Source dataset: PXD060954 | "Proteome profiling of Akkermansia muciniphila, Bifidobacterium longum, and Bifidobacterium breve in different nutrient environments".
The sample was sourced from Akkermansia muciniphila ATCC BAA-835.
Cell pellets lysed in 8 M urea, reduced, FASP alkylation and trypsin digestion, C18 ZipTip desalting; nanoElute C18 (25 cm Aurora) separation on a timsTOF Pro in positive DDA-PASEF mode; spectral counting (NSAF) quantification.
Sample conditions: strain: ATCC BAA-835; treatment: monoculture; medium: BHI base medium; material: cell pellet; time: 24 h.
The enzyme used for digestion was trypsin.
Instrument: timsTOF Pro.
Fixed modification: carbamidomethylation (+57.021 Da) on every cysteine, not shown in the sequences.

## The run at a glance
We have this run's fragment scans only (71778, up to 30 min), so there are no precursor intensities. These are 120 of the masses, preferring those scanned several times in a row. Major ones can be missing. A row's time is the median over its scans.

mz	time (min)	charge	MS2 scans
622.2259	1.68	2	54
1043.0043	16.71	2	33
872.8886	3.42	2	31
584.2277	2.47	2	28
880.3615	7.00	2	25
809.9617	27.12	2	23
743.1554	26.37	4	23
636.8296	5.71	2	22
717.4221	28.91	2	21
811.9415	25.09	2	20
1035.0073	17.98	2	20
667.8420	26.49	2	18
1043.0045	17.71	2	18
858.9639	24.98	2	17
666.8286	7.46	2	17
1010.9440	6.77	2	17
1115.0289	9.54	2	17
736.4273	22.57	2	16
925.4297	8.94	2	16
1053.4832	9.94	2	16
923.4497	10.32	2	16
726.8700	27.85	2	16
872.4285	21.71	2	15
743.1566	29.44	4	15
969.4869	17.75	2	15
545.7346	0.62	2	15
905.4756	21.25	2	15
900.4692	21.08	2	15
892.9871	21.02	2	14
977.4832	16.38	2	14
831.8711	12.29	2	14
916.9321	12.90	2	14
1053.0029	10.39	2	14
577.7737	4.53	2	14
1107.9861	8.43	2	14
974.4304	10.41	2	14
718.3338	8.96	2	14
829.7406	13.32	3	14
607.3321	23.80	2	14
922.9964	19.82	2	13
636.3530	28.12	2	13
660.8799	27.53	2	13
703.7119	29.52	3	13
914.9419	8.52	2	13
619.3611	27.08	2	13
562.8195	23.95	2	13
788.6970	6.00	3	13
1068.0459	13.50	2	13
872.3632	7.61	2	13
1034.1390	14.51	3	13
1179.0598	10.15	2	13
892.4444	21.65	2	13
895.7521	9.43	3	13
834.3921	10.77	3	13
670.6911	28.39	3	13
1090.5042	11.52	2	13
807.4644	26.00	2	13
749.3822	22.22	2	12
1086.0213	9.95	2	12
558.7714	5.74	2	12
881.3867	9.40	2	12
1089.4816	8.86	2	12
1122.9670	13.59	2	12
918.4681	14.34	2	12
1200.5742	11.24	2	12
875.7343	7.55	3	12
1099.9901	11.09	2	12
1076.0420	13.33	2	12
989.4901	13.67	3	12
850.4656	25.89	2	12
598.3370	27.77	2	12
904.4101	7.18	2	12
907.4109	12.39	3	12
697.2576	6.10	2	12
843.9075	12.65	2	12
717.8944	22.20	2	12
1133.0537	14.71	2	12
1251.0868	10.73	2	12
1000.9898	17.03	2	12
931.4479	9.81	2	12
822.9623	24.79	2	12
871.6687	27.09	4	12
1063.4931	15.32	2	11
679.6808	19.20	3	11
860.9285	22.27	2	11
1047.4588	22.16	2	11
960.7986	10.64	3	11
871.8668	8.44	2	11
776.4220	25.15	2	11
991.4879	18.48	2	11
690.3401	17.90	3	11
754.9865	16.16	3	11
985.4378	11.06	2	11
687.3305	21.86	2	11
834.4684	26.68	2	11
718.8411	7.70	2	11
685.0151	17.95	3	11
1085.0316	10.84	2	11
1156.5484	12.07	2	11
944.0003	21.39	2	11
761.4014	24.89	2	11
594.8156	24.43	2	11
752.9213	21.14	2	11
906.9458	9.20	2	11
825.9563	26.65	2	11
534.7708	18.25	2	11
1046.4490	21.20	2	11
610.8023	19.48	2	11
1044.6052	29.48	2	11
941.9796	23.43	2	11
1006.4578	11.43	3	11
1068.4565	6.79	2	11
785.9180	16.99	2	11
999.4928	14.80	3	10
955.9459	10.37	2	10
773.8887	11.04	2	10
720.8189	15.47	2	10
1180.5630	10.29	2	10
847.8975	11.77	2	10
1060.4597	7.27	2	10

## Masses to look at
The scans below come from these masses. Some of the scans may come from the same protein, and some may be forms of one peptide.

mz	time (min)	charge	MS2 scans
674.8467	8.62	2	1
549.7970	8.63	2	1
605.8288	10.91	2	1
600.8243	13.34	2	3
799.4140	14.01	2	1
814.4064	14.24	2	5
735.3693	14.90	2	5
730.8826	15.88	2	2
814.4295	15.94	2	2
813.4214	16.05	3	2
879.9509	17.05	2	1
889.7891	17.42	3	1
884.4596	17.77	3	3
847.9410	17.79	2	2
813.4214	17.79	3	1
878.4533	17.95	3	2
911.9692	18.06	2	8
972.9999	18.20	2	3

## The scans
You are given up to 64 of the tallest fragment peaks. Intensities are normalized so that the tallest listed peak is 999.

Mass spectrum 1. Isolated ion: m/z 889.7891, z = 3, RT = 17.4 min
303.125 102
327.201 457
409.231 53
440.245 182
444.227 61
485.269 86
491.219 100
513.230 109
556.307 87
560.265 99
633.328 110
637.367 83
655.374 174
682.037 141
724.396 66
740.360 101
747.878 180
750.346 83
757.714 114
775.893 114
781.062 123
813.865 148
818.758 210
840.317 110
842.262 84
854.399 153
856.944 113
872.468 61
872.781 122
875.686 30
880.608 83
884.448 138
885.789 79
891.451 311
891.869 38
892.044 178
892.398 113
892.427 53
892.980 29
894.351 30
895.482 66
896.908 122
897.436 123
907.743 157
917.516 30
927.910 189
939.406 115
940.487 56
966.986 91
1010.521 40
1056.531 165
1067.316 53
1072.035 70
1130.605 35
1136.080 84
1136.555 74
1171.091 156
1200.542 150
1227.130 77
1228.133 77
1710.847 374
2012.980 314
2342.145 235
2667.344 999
Assigned peaks: y8 (872.468) | y16 (1710.847) | y19 +SSQ (2012.980) | y20^2 +V (1056.531) | y23^2 +ASA (1171.091) | b3 +NVI (327.201) | b5 +AS (485.269) | b6 +A (556.307) | b7 +V (655.374) | b7-18 (637.367) | b8-18 (724.396) | precursor (2667.344) | internal-SSQ (303.125)
Leading candidate: NVIASAVSSQPH[+15.9949]PYASVAPISEAVEK
ID confidence: 15%
Runners-up: NVIASAVSSQPHP[+15.9949]YASVAPISEAVEK 10%; NVIASAVSSQP[+15.9949]HPYASVAPISEAVEK 10%; something unlisted 65%
The peaks do not settle the modification site.
Protein: Uncharacterized protein (Amuc_1411, B2UKW1), if the peptide is right

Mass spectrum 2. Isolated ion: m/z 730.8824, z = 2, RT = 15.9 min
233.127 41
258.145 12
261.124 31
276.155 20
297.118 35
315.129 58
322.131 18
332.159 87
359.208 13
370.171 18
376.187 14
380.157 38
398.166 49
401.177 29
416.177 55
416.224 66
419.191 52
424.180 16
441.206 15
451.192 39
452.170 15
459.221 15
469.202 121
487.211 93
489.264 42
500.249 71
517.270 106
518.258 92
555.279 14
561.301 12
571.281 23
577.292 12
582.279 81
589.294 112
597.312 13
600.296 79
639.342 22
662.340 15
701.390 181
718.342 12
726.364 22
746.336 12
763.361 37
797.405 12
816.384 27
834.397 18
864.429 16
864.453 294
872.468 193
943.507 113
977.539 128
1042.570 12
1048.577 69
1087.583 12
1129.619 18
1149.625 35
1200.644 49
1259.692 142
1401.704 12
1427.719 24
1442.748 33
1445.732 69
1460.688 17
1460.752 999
Assigned peaks: y2 +EK (276.155) | y6 (662.340) | y8 +PI (872.468) | y9 +A (943.507) | y10 +V (1042.570) | y11 +S (1129.619) | y12 +A (1200.644) | b2 +PY (261.124) | b3 +A (332.159) | b4 +S (419.191) | b5 +V (518.258) | b6 +A (589.294) | y2-18 (258.145) | b4-18 (401.177) | b5-18 (500.249) | b6-18 (571.281) | a2 (233.127) | a6 (561.301) | precursor (1460.752)
Leading candidate: PYASVAPISEAVEK
ID confidence: 99%
Runners-up: none
Protein: Uncharacterized protein (Amuc_1411, B2UKW1)

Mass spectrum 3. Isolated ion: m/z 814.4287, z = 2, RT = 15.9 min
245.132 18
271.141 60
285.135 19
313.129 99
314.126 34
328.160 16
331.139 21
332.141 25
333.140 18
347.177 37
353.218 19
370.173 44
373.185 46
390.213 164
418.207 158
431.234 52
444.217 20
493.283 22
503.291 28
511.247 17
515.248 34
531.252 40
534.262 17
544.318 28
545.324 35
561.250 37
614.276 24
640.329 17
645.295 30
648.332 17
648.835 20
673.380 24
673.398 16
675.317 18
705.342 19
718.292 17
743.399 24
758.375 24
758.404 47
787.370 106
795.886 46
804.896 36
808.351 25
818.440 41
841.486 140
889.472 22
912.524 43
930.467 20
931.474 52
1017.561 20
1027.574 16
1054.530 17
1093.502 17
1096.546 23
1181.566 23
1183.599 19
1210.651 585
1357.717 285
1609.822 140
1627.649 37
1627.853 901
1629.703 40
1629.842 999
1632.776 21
Assigned peaks: y5 (503.291) | y7 +VA (673.398) | y9 +PA (841.486) | y10 +A (912.524) | y13 +PSN (1210.651) | y14 +F (1357.717) | y16^2 +GA (743.399) | b4 (271.141) | b5 +F (418.207) | b9 (787.370) | b12 +PAV (1054.530) | a5 (390.213) | precursor (1627.853) | internal-PSNA (370.173) | internal-GAFP (373.185)
Leading candidate: AAGAFPSNAPAVASAAVR
ID confidence: 90%
Runners-up: none
Protein: Uncharacterized protein (Amuc_1411, B2UKW1)

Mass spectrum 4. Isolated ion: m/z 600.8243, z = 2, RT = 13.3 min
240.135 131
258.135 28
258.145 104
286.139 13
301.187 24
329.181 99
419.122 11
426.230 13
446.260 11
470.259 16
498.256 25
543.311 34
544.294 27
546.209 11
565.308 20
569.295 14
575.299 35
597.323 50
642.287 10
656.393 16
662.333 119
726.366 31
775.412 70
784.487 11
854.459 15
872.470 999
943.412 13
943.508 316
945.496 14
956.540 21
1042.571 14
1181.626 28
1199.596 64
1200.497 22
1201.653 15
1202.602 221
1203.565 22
Compared with scan 2, the neutral mass is about 260.12 Da lighter. The peaks in common include that scan's y6, y8, y9 and y10. Moved by the same mass: that scan's b5 to 258.145 (b3 here), b6 to 329.181 (b4 here).
Assigned peaks: y4 (446.260) | y5 +E (575.299) | y6 +S (662.333) | y7 +I (775.412) | y8 +P (872.470) | y9 +A (943.508) | y10 +V (1042.571) | y11^2 +S (565.308) | b3 +ASV (258.145) | b4 +A (329.181) | b5 +P (426.230) | y8-18 (854.459) | b3-18 (240.135) | a4 (301.187) | internal-PISEA (498.256) | internal-PISEAV (597.323)
Leading candidate: ASVAPISEAVEK
ID confidence: 99%
Runners-up: none
Protein: Uncharacterized protein (Amuc_1411, B2UKW1)

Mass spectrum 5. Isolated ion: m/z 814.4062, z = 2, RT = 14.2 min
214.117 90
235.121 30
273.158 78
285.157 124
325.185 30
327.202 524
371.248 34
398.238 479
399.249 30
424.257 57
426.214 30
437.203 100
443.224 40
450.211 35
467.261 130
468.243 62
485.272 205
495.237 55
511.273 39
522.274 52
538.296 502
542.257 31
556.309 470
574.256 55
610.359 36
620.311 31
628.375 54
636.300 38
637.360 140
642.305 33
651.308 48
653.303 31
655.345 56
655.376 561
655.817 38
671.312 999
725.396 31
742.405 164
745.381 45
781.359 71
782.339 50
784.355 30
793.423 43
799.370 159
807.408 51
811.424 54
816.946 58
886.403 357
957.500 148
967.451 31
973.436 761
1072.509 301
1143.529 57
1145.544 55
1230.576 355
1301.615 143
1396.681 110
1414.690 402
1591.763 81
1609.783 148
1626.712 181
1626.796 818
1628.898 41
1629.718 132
Assigned peaks: y4 (437.203) | y5 +H (574.256) | y6 +P (671.312) | y7 +Q (799.370) | y8 +S (886.403) | y9 +S (973.436) | y10 +V (1072.509) | y11 +A (1143.529) | y12 +S (1230.576) | y13 +A (1301.615) | y13^2 (651.308) | y14 +I (1414.690) | b2 +NV (214.117) | b3 +I (327.202) | b4 +A (398.238) | b5 +S (485.272) | b6 +A (556.309) | b7 +V (655.376) | b8 +S (742.405) | b10 +SQ (957.500) | y6-18 (653.303) | y7-18 (781.359) | y7-17 (782.339) | y13-18^2 (642.305) | y14-18 (1396.681) | b5-18 (467.261) | b5-17 (468.243) | b6-18 (538.296) | b7-18 (637.360) | b9-18 (811.424) | internal-SQPH (450.211) | internal-PHPY (495.237)
Leading candidate: NVIASAVSSQPHPYAS
ID confidence: 99%
Runners-up: none
Protein: Uncharacterized protein (Amuc_1411, B2UKW1)

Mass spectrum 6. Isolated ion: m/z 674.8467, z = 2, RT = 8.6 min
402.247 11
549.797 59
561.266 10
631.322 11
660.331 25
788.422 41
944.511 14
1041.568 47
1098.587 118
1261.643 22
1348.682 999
Assigned peaks: y3 +QVR (402.247) | y5 +EE (660.331) | y6 +K (788.422) | y8 +GV (944.511) | y9 +P (1041.568) | y10 +G (1098.587) | y10^2 (549.797) | y11 +Y (1261.643) | y11^2 (631.322) | b6 (561.266) | precursor (1348.682)
Leading candidate: SYGPGVKEEQVR
ID confidence: 99%
Runners-up: none
Protein: Uncharacterized protein (Amuc_1411, B2UKW1)

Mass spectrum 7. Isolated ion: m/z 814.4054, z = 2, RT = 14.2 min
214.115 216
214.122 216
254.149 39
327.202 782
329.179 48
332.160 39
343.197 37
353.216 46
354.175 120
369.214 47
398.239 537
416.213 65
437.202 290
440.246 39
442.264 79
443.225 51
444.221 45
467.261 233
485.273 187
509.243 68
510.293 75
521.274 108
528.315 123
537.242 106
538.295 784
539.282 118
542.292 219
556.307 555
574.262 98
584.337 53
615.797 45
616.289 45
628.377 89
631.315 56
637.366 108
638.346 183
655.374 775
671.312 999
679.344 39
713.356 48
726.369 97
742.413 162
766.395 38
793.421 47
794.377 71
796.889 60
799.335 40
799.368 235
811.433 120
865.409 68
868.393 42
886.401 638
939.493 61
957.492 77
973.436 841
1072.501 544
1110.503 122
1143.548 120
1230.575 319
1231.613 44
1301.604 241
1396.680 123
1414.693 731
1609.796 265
Same precursor as scan 5 and at about the same time. The peaks in common include that scan's y7, y8, y9, y10, y11, y12, y13 and y14.
Assigned peaks: y4 (437.202) | y5 +H (574.262) | y6 +P (671.312) | y7 +Q (799.368) | y8 +S (886.401) | y9 +S (973.436) | y10 +V (1072.501) | y11 +A (1143.548) | y12 +S (1230.575) | y12^2 (615.797) | y13 +A (1301.604) | y14 +I (1414.693) | b2 +NV (214.122) | b3 +I (327.202) | b4 +A (398.239) | b5 +S (485.273) | b6 +A (556.307) | b7 +V (655.374) | b8 +S (742.413) | b10 +SQ (957.492) | b14^2 (726.369) | y8-18 (868.393) | y14-18 (1396.680) | b5-18 (467.261) | b6-18 (538.295) | b6-17 (539.282) | b7-18 (637.366) | b7-17 (638.346) | b9-18 (811.433) | b10-18 (939.493) | a6 (528.315) | internal-ASAV (329.179) | internal-PYA (332.160) | internal-IASA (343.197)
Leading candidate: NVIASAVSSQPHPYAS
ID confidence: 99%
Runners-up: none
Protein: Uncharacterized protein (Amuc_1411, B2UKW1)

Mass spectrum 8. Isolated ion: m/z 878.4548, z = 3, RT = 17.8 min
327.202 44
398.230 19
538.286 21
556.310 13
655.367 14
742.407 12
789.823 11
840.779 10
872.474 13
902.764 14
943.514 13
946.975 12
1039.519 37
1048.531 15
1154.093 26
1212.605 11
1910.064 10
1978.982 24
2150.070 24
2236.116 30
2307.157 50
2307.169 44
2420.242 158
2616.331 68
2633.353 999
Assigned peaks: y8 (872.474) | y9 +A (943.514) | y19 (1978.982) | y20^2 +V (1039.519) | y22 +SA (2236.116) | y23 +A (2307.157) | y23^2 (1154.093) | y24 +I (2420.242) | b3 +NVI (327.202) | b6 +ASA (556.310) | b7 +V (655.367) | b8 +S (742.407) | precursor (2633.353)
Leading candidate: NVIASAVSSQPHPYAS[-18.0106]VAPISEAVEK
ID confidence: 15%
Runners-up: NVIASAVSS[-18.0106]QPHPYASVAPISEAVEK 15%; something unlisted 70%
The peaks do not settle the modification site.
Protein: Uncharacterized protein (Amuc_1411, B2UKW1), if the peptide is right

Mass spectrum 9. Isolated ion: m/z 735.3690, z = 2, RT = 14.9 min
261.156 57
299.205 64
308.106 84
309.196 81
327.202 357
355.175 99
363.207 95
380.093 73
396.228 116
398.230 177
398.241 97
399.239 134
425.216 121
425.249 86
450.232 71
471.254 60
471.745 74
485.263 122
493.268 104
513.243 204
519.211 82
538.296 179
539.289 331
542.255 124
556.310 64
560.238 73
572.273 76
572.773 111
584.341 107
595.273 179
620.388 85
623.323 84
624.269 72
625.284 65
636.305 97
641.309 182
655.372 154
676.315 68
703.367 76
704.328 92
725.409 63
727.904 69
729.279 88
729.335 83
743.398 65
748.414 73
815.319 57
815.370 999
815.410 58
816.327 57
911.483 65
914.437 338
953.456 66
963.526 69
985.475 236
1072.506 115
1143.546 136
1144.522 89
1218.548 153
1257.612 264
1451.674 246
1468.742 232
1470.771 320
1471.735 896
Relative to scan 7, the neutral mass is about 158.07 Da lighter. Shared peaks include scan 7's b3, b4, b5, b6 and b7. Moved by the same mass: that scan's y6 to 513.243 (y4 here), y7 to 641.309 (y5 here), y9 to 815.370 (y7 here), y10 to 914.437 (y8 here), y11 to 985.475 (y9 here).
Assigned peaks: y4 (513.243) | y5 +Q (641.309) | y7 +SS (815.370) | y8 +V (914.437) | y9 +A (985.475) | y10 +S (1072.506) | y11 +A (1143.546) | y11^2 (572.273) | b3 +NVI (327.202) | b4 +A (398.241) | b5 +S (485.263) | b6 +A (556.310) | b7 +V (655.372) | y5-17 (624.269) | b3-18 (309.196) | b6-18 (538.296) | b6-17 (539.289) | a3 (299.205)
Leading candidate: NVIASAVSSQPHPY
ID confidence: 99%
Runners-up: none
Protein: Uncharacterized protein (Amuc_1411, B2UKW1)

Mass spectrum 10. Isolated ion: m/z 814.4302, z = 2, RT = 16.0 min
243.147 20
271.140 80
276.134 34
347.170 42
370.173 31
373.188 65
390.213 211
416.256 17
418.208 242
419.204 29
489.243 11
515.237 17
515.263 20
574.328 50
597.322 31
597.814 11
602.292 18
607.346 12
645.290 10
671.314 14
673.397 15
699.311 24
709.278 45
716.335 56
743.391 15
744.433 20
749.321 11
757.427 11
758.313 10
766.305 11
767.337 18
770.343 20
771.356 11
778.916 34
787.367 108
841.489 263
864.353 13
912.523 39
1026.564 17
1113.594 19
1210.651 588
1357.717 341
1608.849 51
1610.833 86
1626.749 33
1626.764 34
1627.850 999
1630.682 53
Same precursor as scan 3 and at about the same time. The peaks in common include scan 3's b5, b9, y7, y9, y10, y13, y14 and y16^2.
Assigned peaks: y4 (416.256) | y6 +AS (574.328) | y7 +V (673.397) | y8 +A (744.433) | y9 +P (841.489) | y10 +A (912.523) | y11 +N (1026.564) | y12 +S (1113.594) | y13 +P (1210.651) | y14 +F (1357.717) | y16^2 +GA (743.391) | y17^2 +A (778.916) | b4 (271.140) | b5 +F (418.208) | b6 +P (515.263) | b7 +S (602.292) | b8 +N (716.335) | b9 +A (787.367) | y13-17^2 (597.322) | b8-17 (699.311) | b9-17 (770.343) | a5 (390.213) | precursor (1627.850) | internal-GAF (276.134) | internal-AGAF (347.170) | internal-PSNA (370.173) | internal-GAFP (373.188)
Leading candidate: AAGAFPSNAPAVASAAVR
ID confidence: 99%
Runners-up: none
Protein: Uncharacterized protein (Amuc_1411, B2UKW1)

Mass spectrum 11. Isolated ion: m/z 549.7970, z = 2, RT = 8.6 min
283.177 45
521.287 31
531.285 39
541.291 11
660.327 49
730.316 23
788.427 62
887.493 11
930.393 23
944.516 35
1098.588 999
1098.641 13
Against scan 6, this peptide measures about 250.10 Da lighter. Recurring here: scan 6's y5, y6 and y8.
Assigned peaks: y4 (531.285) | y5 +E (660.327) | y6 +K (788.427) | y7 +V (887.493) | y8 +G (944.516) | y9^2 +P (521.287) | precursor-17^2 (541.291) | precursor (1098.588)
Leading candidate: GPGVKEEQVR
ID confidence: 99%
Runners-up: none
Protein: Uncharacterized protein (Amuc_1411, B2UKW1)

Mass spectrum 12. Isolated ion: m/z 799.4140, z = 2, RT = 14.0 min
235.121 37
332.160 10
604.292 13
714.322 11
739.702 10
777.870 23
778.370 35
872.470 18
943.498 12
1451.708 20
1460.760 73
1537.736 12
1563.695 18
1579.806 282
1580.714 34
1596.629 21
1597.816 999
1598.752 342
Assigned peaks: y8 (872.470) | y9 +A (943.498) | y14 (1460.760) | b2 +HP (235.121) | b14 (1451.708) | precursor (1597.816)
Leading candidate: HPYASVAPISEAVEK
ID confidence: 90%
Runners-up: none
Protein: Uncharacterized protein (Amuc_1411, B2UKW1)

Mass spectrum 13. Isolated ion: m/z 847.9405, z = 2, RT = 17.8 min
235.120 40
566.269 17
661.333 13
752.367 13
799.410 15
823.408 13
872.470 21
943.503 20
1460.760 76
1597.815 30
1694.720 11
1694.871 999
Relative to scan 12, the neutral mass is about 97.05 Da heavier. The peaks in common include scan 12's y8, y9 and y14.
Assigned peaks: y8 (872.470) | y9 +A (943.503) | y14 (1460.760) | y15 +H (1597.815) | y15^2 (799.410) | b2 +PH (235.120) | b5 +PYA (566.269) | b7 +SV (752.367) | b8 +A (823.408) | precursor (1694.871)
Leading candidate: PHPYASVAPISEAVEK
ID confidence: 90%
Runners-up: none
Protein: Uncharacterized protein (Amuc_1411, B2UKW1)

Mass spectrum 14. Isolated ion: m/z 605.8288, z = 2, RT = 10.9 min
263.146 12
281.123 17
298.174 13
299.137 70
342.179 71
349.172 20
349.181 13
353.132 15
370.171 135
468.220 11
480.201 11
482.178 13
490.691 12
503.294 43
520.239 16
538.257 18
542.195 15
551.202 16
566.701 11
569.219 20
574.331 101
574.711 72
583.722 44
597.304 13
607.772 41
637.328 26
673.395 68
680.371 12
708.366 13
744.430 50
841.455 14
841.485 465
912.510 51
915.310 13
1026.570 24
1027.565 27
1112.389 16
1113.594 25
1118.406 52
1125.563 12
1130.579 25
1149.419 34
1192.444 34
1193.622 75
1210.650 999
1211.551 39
Relative to scan 3, the neutral mass is about 417.20 Da lighter. Shared peaks include scan 3's y5, y7, y9 and y10. Shifted by that mass: that scan's b9 to 370.171 (b4 here), b12 to 637.328 (b7 here).
Assigned peaks: y5 (503.294) | y6 +A (574.331) | y7 +V (673.395) | y8 +A (744.430) | y9 +P (841.485) | y10 +A (912.510) | y11 +N (1026.570) | y12 +S (1113.594) | b3 +PSN (299.137) | b4 +A (370.171) | b6 +PA (538.257) | b7 +V (637.328) | b8 +A (708.366) | b3-18 (281.123) | a4 (342.179) | a8 (680.371) | precursor (1210.650) | y11 13C (1027.565)
Leading candidate: PSNAPAVASAAVR
ID confidence: 99%
Runners-up: none
Protein: Uncharacterized protein (Amuc_1411, B2UKW1)

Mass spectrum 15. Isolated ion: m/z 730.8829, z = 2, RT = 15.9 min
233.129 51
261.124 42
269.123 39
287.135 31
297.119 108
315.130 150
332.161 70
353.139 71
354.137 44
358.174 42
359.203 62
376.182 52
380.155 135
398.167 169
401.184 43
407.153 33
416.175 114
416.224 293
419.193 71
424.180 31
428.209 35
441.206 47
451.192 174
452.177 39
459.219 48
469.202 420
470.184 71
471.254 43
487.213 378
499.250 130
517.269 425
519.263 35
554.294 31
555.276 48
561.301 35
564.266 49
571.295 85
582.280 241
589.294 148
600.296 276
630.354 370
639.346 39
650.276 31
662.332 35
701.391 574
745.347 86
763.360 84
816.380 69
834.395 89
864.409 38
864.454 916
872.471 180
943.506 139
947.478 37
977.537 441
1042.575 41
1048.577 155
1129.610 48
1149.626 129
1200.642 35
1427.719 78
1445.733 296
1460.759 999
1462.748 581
Same precursor as scan 2 and at about the same time. Recurring here: that scan's b4, b6, y6, y8, y9, y10, y11 and y12.
Assigned peaks: y6 (662.332) | y8 +PI (872.471) | y9 +A (943.506) | y10 +V (1042.575) | y11 +S (1129.610) | y12 +A (1200.642) | b2 +PY (261.124) | b3 +A (332.161) | b4 +S (419.193) | b6 +VA (589.294) | b4-18 (401.184) | b6-18 (571.295) | a2 (233.129) | a6 (561.301) | precursor (1460.759)
Leading candidate: PYASVAPISEAVEK
ID confidence: 85%
Runners-up: something unlisted 15%
Protein: Uncharacterized protein (Amuc_1411, B2UKW1)

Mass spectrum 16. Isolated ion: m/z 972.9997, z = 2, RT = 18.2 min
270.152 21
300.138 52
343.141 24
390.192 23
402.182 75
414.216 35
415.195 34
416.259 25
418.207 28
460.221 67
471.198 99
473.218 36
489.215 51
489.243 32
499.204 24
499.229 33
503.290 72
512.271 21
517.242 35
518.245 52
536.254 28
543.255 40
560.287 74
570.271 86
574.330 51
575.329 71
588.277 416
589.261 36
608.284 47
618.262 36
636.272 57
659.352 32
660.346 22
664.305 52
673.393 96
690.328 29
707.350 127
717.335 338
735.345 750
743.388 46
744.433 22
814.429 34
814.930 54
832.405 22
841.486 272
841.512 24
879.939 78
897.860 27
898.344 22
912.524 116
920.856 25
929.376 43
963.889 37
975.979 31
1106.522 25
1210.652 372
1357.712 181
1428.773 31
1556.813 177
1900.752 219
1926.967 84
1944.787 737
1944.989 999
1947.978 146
Compared with scan 10, the neutral mass is about 317.14 Da heavier. The peaks in common include that scan's y6, y7, y8, y9, y10, y13, y14 and y16^2. Shifted by that mass: scan 10's b4 to 588.277 (b7 here), b5 to 735.345 (b8 here), b6 to 832.405 (b9 here).
Assigned peaks: y4 (416.259) | y5 +S (503.290) | y6 +A (574.330) | y7 +V (673.393) | y8 +A (744.433) | y9 +P (841.486) | y10 +A (912.524) | y13 +PSN (1210.652) | y14 +F (1357.712) | y15 +A (1428.773) | y16^2 +G (743.388) | y17 +A (1556.813) | y18^2 +A (814.429) | y19^2 +M (879.939) | b5 (460.221) | b6 +G (517.242) | b7 +A (588.277) | b8 +F (735.345) | b9 +P (832.405) | b3-18 (300.138) | b6-18 (499.229) | b7-18 (570.271) | b8-18 (717.335) | a6 (489.243) | a7 (560.287) | a8 (707.350) | precursor (1944.989) | y18^2 13C (814.930)
Leading candidate: VSMAAGAFPSNAPAVASAAVR
ID confidence: 99%
Runners-up: none
Protein: Uncharacterized protein (Amuc_1411, B2UKW1)

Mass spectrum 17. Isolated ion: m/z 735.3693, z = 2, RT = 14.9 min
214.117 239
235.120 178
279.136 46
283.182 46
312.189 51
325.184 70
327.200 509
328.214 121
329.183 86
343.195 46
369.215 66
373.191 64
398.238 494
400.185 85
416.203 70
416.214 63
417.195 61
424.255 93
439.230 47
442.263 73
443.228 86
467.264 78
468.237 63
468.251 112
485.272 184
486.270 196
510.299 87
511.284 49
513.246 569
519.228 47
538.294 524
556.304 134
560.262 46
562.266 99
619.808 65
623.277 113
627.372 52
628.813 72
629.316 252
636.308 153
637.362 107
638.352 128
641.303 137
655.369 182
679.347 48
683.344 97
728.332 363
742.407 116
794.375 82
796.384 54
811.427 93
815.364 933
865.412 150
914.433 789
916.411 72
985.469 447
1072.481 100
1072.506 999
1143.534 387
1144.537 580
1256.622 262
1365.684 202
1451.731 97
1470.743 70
Same precursor as scan 9 and at about the same time. The peaks in common include that scan's b7, y4, y5, y7, y8, y9, y10 and y11.
Assigned peaks: y2 +PY (279.136) | y4 +PH (513.246) | y5 +Q (641.303) | y6 +S (728.332) | y7 +S (815.364) | y8 +V (914.433) | y9 +A (985.469) | y10 +S (1072.506) | y11 +A (1143.534) | y12 +I (1256.622) | y12^2 (628.813) | b2 +NV (214.117) | b3 +I (327.200) | b4 +A (398.238) | b5 +S (485.272) | b6 +A (556.304) | b7 +V (655.369) | b8 +S (742.407) | y12-18^2 (619.808) | b5-18 (467.264) | b5-17 (468.251) | b6-18 (538.294) | b7-18 (637.362) | b7-17 (638.352) | b9-18 (811.427) | internal-PH (235.120) | internal-ASAV (329.183) | internal-IASA (343.195)
Leading candidate: NVIASAVSSQPHPY
ID confidence: 99%
Runners-up: none
Protein: Uncharacterized protein (Amuc_1411, B2UKW1)

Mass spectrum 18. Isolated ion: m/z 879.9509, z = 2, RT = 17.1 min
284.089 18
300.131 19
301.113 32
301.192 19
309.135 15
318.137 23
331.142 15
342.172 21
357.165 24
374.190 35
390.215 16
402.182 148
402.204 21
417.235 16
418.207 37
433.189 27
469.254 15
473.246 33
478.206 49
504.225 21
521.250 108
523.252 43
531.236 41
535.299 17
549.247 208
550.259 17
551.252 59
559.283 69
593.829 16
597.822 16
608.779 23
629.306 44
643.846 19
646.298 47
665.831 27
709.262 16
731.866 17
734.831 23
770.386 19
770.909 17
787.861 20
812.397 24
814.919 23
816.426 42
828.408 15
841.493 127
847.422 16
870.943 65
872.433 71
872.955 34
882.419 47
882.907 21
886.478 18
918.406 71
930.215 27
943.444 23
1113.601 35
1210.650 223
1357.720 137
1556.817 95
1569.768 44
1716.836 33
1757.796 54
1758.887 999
Against scan 10, the neutral mass is about 131.04 Da heavier. Recurring here: scan 10's y9, y12, y13 and y14. Moved by the same mass: that scan's b4 to 402.182 (b5 here), b5 to 549.247 (b6 here), b6 to 646.298 (b7 here), b9 to 918.406 (b10 here).
Assigned peaks: y9 (841.493) | y12 +SNA (1113.601) | y13 +P (1210.650) | y14 +F (1357.720) | y17 +AGA (1556.817) | b4 (331.142) | b5 +A (402.182) | b6 +F (549.247) | b7 +P (646.298) | b10 +SNA (918.406) | y17-17^2 (770.386) | b6-18 (531.236) | a6 (521.250) | precursor-18^2 (870.943) | precursor (1758.887)
Leading candidate: MAAGAFPSNAPAVASAAVR
ID confidence: 90%
Runners-up: none
Protein: Uncharacterized protein (Amuc_1411, B2UKW1)

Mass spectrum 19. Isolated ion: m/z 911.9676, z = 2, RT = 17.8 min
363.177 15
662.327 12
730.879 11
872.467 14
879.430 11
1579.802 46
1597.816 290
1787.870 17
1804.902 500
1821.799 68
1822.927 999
Relative to scan 13, this peptide measures about 128.05 Da heavier. Shared peaks include scan 13's y8 and y15. Shifted by that mass: scan 13's b2 to 363.177 (b3 here).
Assigned peaks: y6 (662.327) | y8 +PI (872.467) | y14^2 (730.879) | y15 +H (1597.816) | b3 +QPH (363.177) | y15-18 (1579.802) | precursor (1822.927)
Leading candidate: QPHPYASVAPISEAVEK
ID confidence: 90%
Runners-up: none
Protein: Uncharacterized protein (Amuc_1411, B2UKW1)

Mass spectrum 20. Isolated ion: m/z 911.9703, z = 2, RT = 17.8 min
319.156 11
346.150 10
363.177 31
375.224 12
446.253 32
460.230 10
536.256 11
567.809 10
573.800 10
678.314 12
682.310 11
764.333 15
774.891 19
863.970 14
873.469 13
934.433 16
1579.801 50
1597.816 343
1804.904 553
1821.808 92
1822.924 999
Assigned peaks: y3 +VEK (375.224) | y4 +A (446.253) | y15 (1597.816) | b3 +QPH (363.177) | b4 +P (460.230) | y15-18 (1579.801) | b3-17 (346.150) | b7-17 (764.333) | b9-17 (934.433) | precursor (1822.924)
Leading candidate: QPHPYASVAPISEAVEK
ID confidence: 90%
Runners-up: none
Protein: Uncharacterized protein (Amuc_1411, B2UKW1)

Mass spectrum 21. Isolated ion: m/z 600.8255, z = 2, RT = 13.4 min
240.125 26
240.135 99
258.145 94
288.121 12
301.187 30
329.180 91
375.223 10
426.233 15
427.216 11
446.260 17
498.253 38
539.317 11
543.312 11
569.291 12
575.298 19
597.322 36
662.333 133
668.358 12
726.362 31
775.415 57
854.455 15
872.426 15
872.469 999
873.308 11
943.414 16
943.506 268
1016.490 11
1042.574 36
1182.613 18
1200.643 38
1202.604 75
The same precursor as scan 4 and at about the same time. The peaks in common include scan 4's b5, y4, y5, y6, y7, y8, y9 and y10.
Assigned peaks: y3 +VEK (375.223) | y4 +A (446.260) | y5 +E (575.298) | y6 +S (662.333) | y7 +I (775.415) | y8 +P (872.469) | y9 +A (943.506) | y10 +V (1042.574) | b3 +ASV (258.145) | b4 +A (329.180) | b5 +P (426.233) | b6 +I (539.317) | y8-18 (854.455) | b3-18 (240.135) | a4 (301.187) | precursor (1200.643) | internal-PISE (427.216) | internal-PISEA (498.253) | internal-PISEAV (597.322)
Leading candidate: ASVAPISEAVEK
ID confidence: 99%
Runners-up: none
Protein: Uncharacterized protein (Amuc_1411, B2UKW1)

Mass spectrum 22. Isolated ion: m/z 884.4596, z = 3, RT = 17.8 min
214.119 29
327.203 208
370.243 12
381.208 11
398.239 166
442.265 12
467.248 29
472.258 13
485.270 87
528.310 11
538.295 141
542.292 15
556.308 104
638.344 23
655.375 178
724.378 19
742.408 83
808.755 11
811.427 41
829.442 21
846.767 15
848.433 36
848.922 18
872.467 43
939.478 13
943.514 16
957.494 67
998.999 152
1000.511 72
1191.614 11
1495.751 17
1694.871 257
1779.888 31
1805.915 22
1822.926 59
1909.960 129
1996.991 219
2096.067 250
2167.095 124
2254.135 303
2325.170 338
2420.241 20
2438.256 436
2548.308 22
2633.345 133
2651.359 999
Relative to scan 13, this peptide measures about 956.49 Da heavier. Shared peaks include that scan's y8 and y9. Shifted by that mass: that scan's b2 to 1191.614 (b12 here), b8 to 1779.888 (b18 here).
Assigned peaks: y8 (872.467) | y9 +A (943.514) | y9^2 (472.258) | y16 (1694.871) | y17 +Q (1822.926) | y18 +S (1909.960) | y19 +S (1996.991) | y19^2 (998.999) | y20 +V (2096.067) | y21 +A (2167.095) | y22 +S (2254.135) | y23 +A (2325.170) | y24 +I (2438.256) | b2 +NV (214.119) | b3 +I (327.203) | b4 +A (398.239) | b5 +S (485.270) | b6 +A (556.308) | b7 +V (655.375) | b8 +S (742.408) | b9 +S (829.442) | b10 +Q (957.494) | b12 +PH (1191.614) | b18 (1779.888) | y17-17 (1805.915) | y24-18 (2420.241) | b4-17 (381.208) | b6-18 (538.295) | b7-17 (638.344) | b9-18 (811.427) | b10-18 (939.478) | a4 (370.243) | a6 (528.310) | precursor (2651.359)
Leading candidate: NVIASAVSSQPHPYASVAPISEAVEK
ID confidence: 90%
Runners-up: none
Protein: Uncharacterized protein (Amuc_1411, B2UKW1)

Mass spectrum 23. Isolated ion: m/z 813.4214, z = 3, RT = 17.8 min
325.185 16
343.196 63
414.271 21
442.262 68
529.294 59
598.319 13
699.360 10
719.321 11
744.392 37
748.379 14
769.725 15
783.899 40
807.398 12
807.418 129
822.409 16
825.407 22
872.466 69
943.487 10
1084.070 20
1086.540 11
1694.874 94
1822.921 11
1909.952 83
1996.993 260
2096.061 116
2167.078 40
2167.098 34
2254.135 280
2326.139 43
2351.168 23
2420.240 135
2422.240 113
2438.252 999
Relative to scan 22, this peptide measures about 213.11 Da lighter. Shared peaks include that scan's y8, y16, y17, y18, y19, y20, y21 and y22. Moved by the same mass: that scan's b6 to 343.196 (b4 here), b7 to 442.262 (b5 here), b8 to 529.294 (b6 here), b10 to 744.392 (b8 here).
Assigned peaks: y8 (872.466) | y16 (1694.874) | y17 +Q (1822.921) | y18 +S (1909.952) | y19 +S (1996.993) | y20 +V (2096.061) | y21 +A (2167.098) | y21^2 (1084.070) | y22 +S (2254.135) | b4 (343.196) | b5 +V (442.262) | b6 +S (529.294) | b8 +SQ (744.392) | b15^2 (748.379) | b16^2 +A (783.899) | b4-18 (325.185) | b7-18 (598.319) | a5 (414.271) | precursor-18^3 (807.418) | precursor (2438.252)
Leading candidate: IASAVSSQPHPYASVAPISEAVEK
ID confidence: 90%
Runners-up: none
Protein: Uncharacterized protein (Amuc_1411, B2UKW1)

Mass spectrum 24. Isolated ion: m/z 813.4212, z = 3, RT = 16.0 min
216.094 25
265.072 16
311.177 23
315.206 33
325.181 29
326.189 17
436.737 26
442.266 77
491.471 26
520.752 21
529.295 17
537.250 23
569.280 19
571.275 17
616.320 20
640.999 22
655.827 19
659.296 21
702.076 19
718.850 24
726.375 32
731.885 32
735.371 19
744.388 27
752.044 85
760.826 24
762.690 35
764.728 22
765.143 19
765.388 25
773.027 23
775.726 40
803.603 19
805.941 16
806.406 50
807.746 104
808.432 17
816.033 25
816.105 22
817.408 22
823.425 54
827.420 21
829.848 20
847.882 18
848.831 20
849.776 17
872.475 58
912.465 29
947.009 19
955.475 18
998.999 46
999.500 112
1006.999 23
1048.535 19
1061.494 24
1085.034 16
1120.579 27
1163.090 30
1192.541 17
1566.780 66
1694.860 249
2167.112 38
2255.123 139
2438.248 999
The same precursor as scan 23, but 2 min earlier. Shared peaks include scan 23's b5, b6, b8, y8, y16 and y21.
Assigned peaks: y8 (872.475) | y8^2 (436.737) | y16 (1694.860) | y18^2 +SQ (955.475) | y19^2 +S (998.999) | y20^2 +V (1048.535) | y21 +A (2167.112) | y22^3 +S (752.044) | y23^2 +A (1163.090) | y23^3 (775.726) | b5 (442.266) | b6 +S (529.295) | b7 +S (616.320) | b8 +Q (744.388) | b16 (1566.780) | b4-18 (325.181) | b8-18 (726.375) | b9-18 (823.425) | precursor-17^3 (807.746) | precursor (2438.248)
Leading candidate: IASAVSSQPHPYASVAPISEAVEK
ID confidence: 90%
Runners-up: none
Protein: Uncharacterized protein (Amuc_1411, B2UKW1)

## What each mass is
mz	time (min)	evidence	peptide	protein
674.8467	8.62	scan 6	SYGPGVKEEQVR	Uncharacterized protein (B2UKW1)
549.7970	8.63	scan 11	GPGVKEEQVR	Uncharacterized protein (B2UKW1)
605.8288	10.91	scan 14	PSNAPAVASAAVR	Uncharacterized protein (B2UKW1)
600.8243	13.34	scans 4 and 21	ASVAPISEAVEK	Uncharacterized protein (B2UKW1)
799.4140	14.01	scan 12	HPYASVAPISEAVEK	Uncharacterized protein (B2UKW1)
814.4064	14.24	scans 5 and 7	NVIASAVSSQPHPYAS	Uncharacterized protein (B2UKW1)
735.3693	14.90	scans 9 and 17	NVIASAVSSQPHPY	Uncharacterized protein (B2UKW1)
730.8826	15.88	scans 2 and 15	PYASVAPISEAVEK	Uncharacterized protein (B2UKW1)
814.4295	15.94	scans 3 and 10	AAGAFPSNAPAVASAAVR	Uncharacterized protein (B2UKW1)
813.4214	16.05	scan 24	IASAVSSQPHPYASVAPISEAVEK	Uncharacterized protein (B2UKW1)
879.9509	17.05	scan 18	MAAGAFPSNAPAVASAAVR	Uncharacterized protein (B2UKW1)
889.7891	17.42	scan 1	NVIASAVSSQPH[+15.9949]PYASVAPISEAVEK (only a guess)	Uncharacterized protein (B2UKW1), if the peptide is right
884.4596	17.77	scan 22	NVIASAVSSQPHPYASVAPISEAVEK	Uncharacterized protein (B2UKW1)
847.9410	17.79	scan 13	PHPYASVAPISEAVEK	Uncharacterized protein (B2UKW1)
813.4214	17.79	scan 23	IASAVSSQPHPYASVAPISEAVEK	Uncharacterized protein (B2UKW1)
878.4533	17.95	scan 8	NVIASAVSSQPHPYAS[-18.0106]VAPISEAVEK (only a guess)	Uncharacterized protein (B2UKW1), if the peptide is right
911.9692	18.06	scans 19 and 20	QPHPYASVAPISEAVEK	Uncharacterized protein (B2UKW1)
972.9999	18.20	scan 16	VSMAAGAFPSNAPAVASAAVR	Uncharacterized protein (B2UKW1)

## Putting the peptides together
- Scans 2, 3, 4, 5, 6, 7, 9, 10, 11, 12, 13, 14, 15, 16, 17, 18, 19, 20, 21, 22, 23 and 24: 15 peptides of Uncharacterized protein (Amuc_1411, B2UKW1). These scans cover residues 93-151 of its 224 residues. Scans 1 and 8 may belong here too.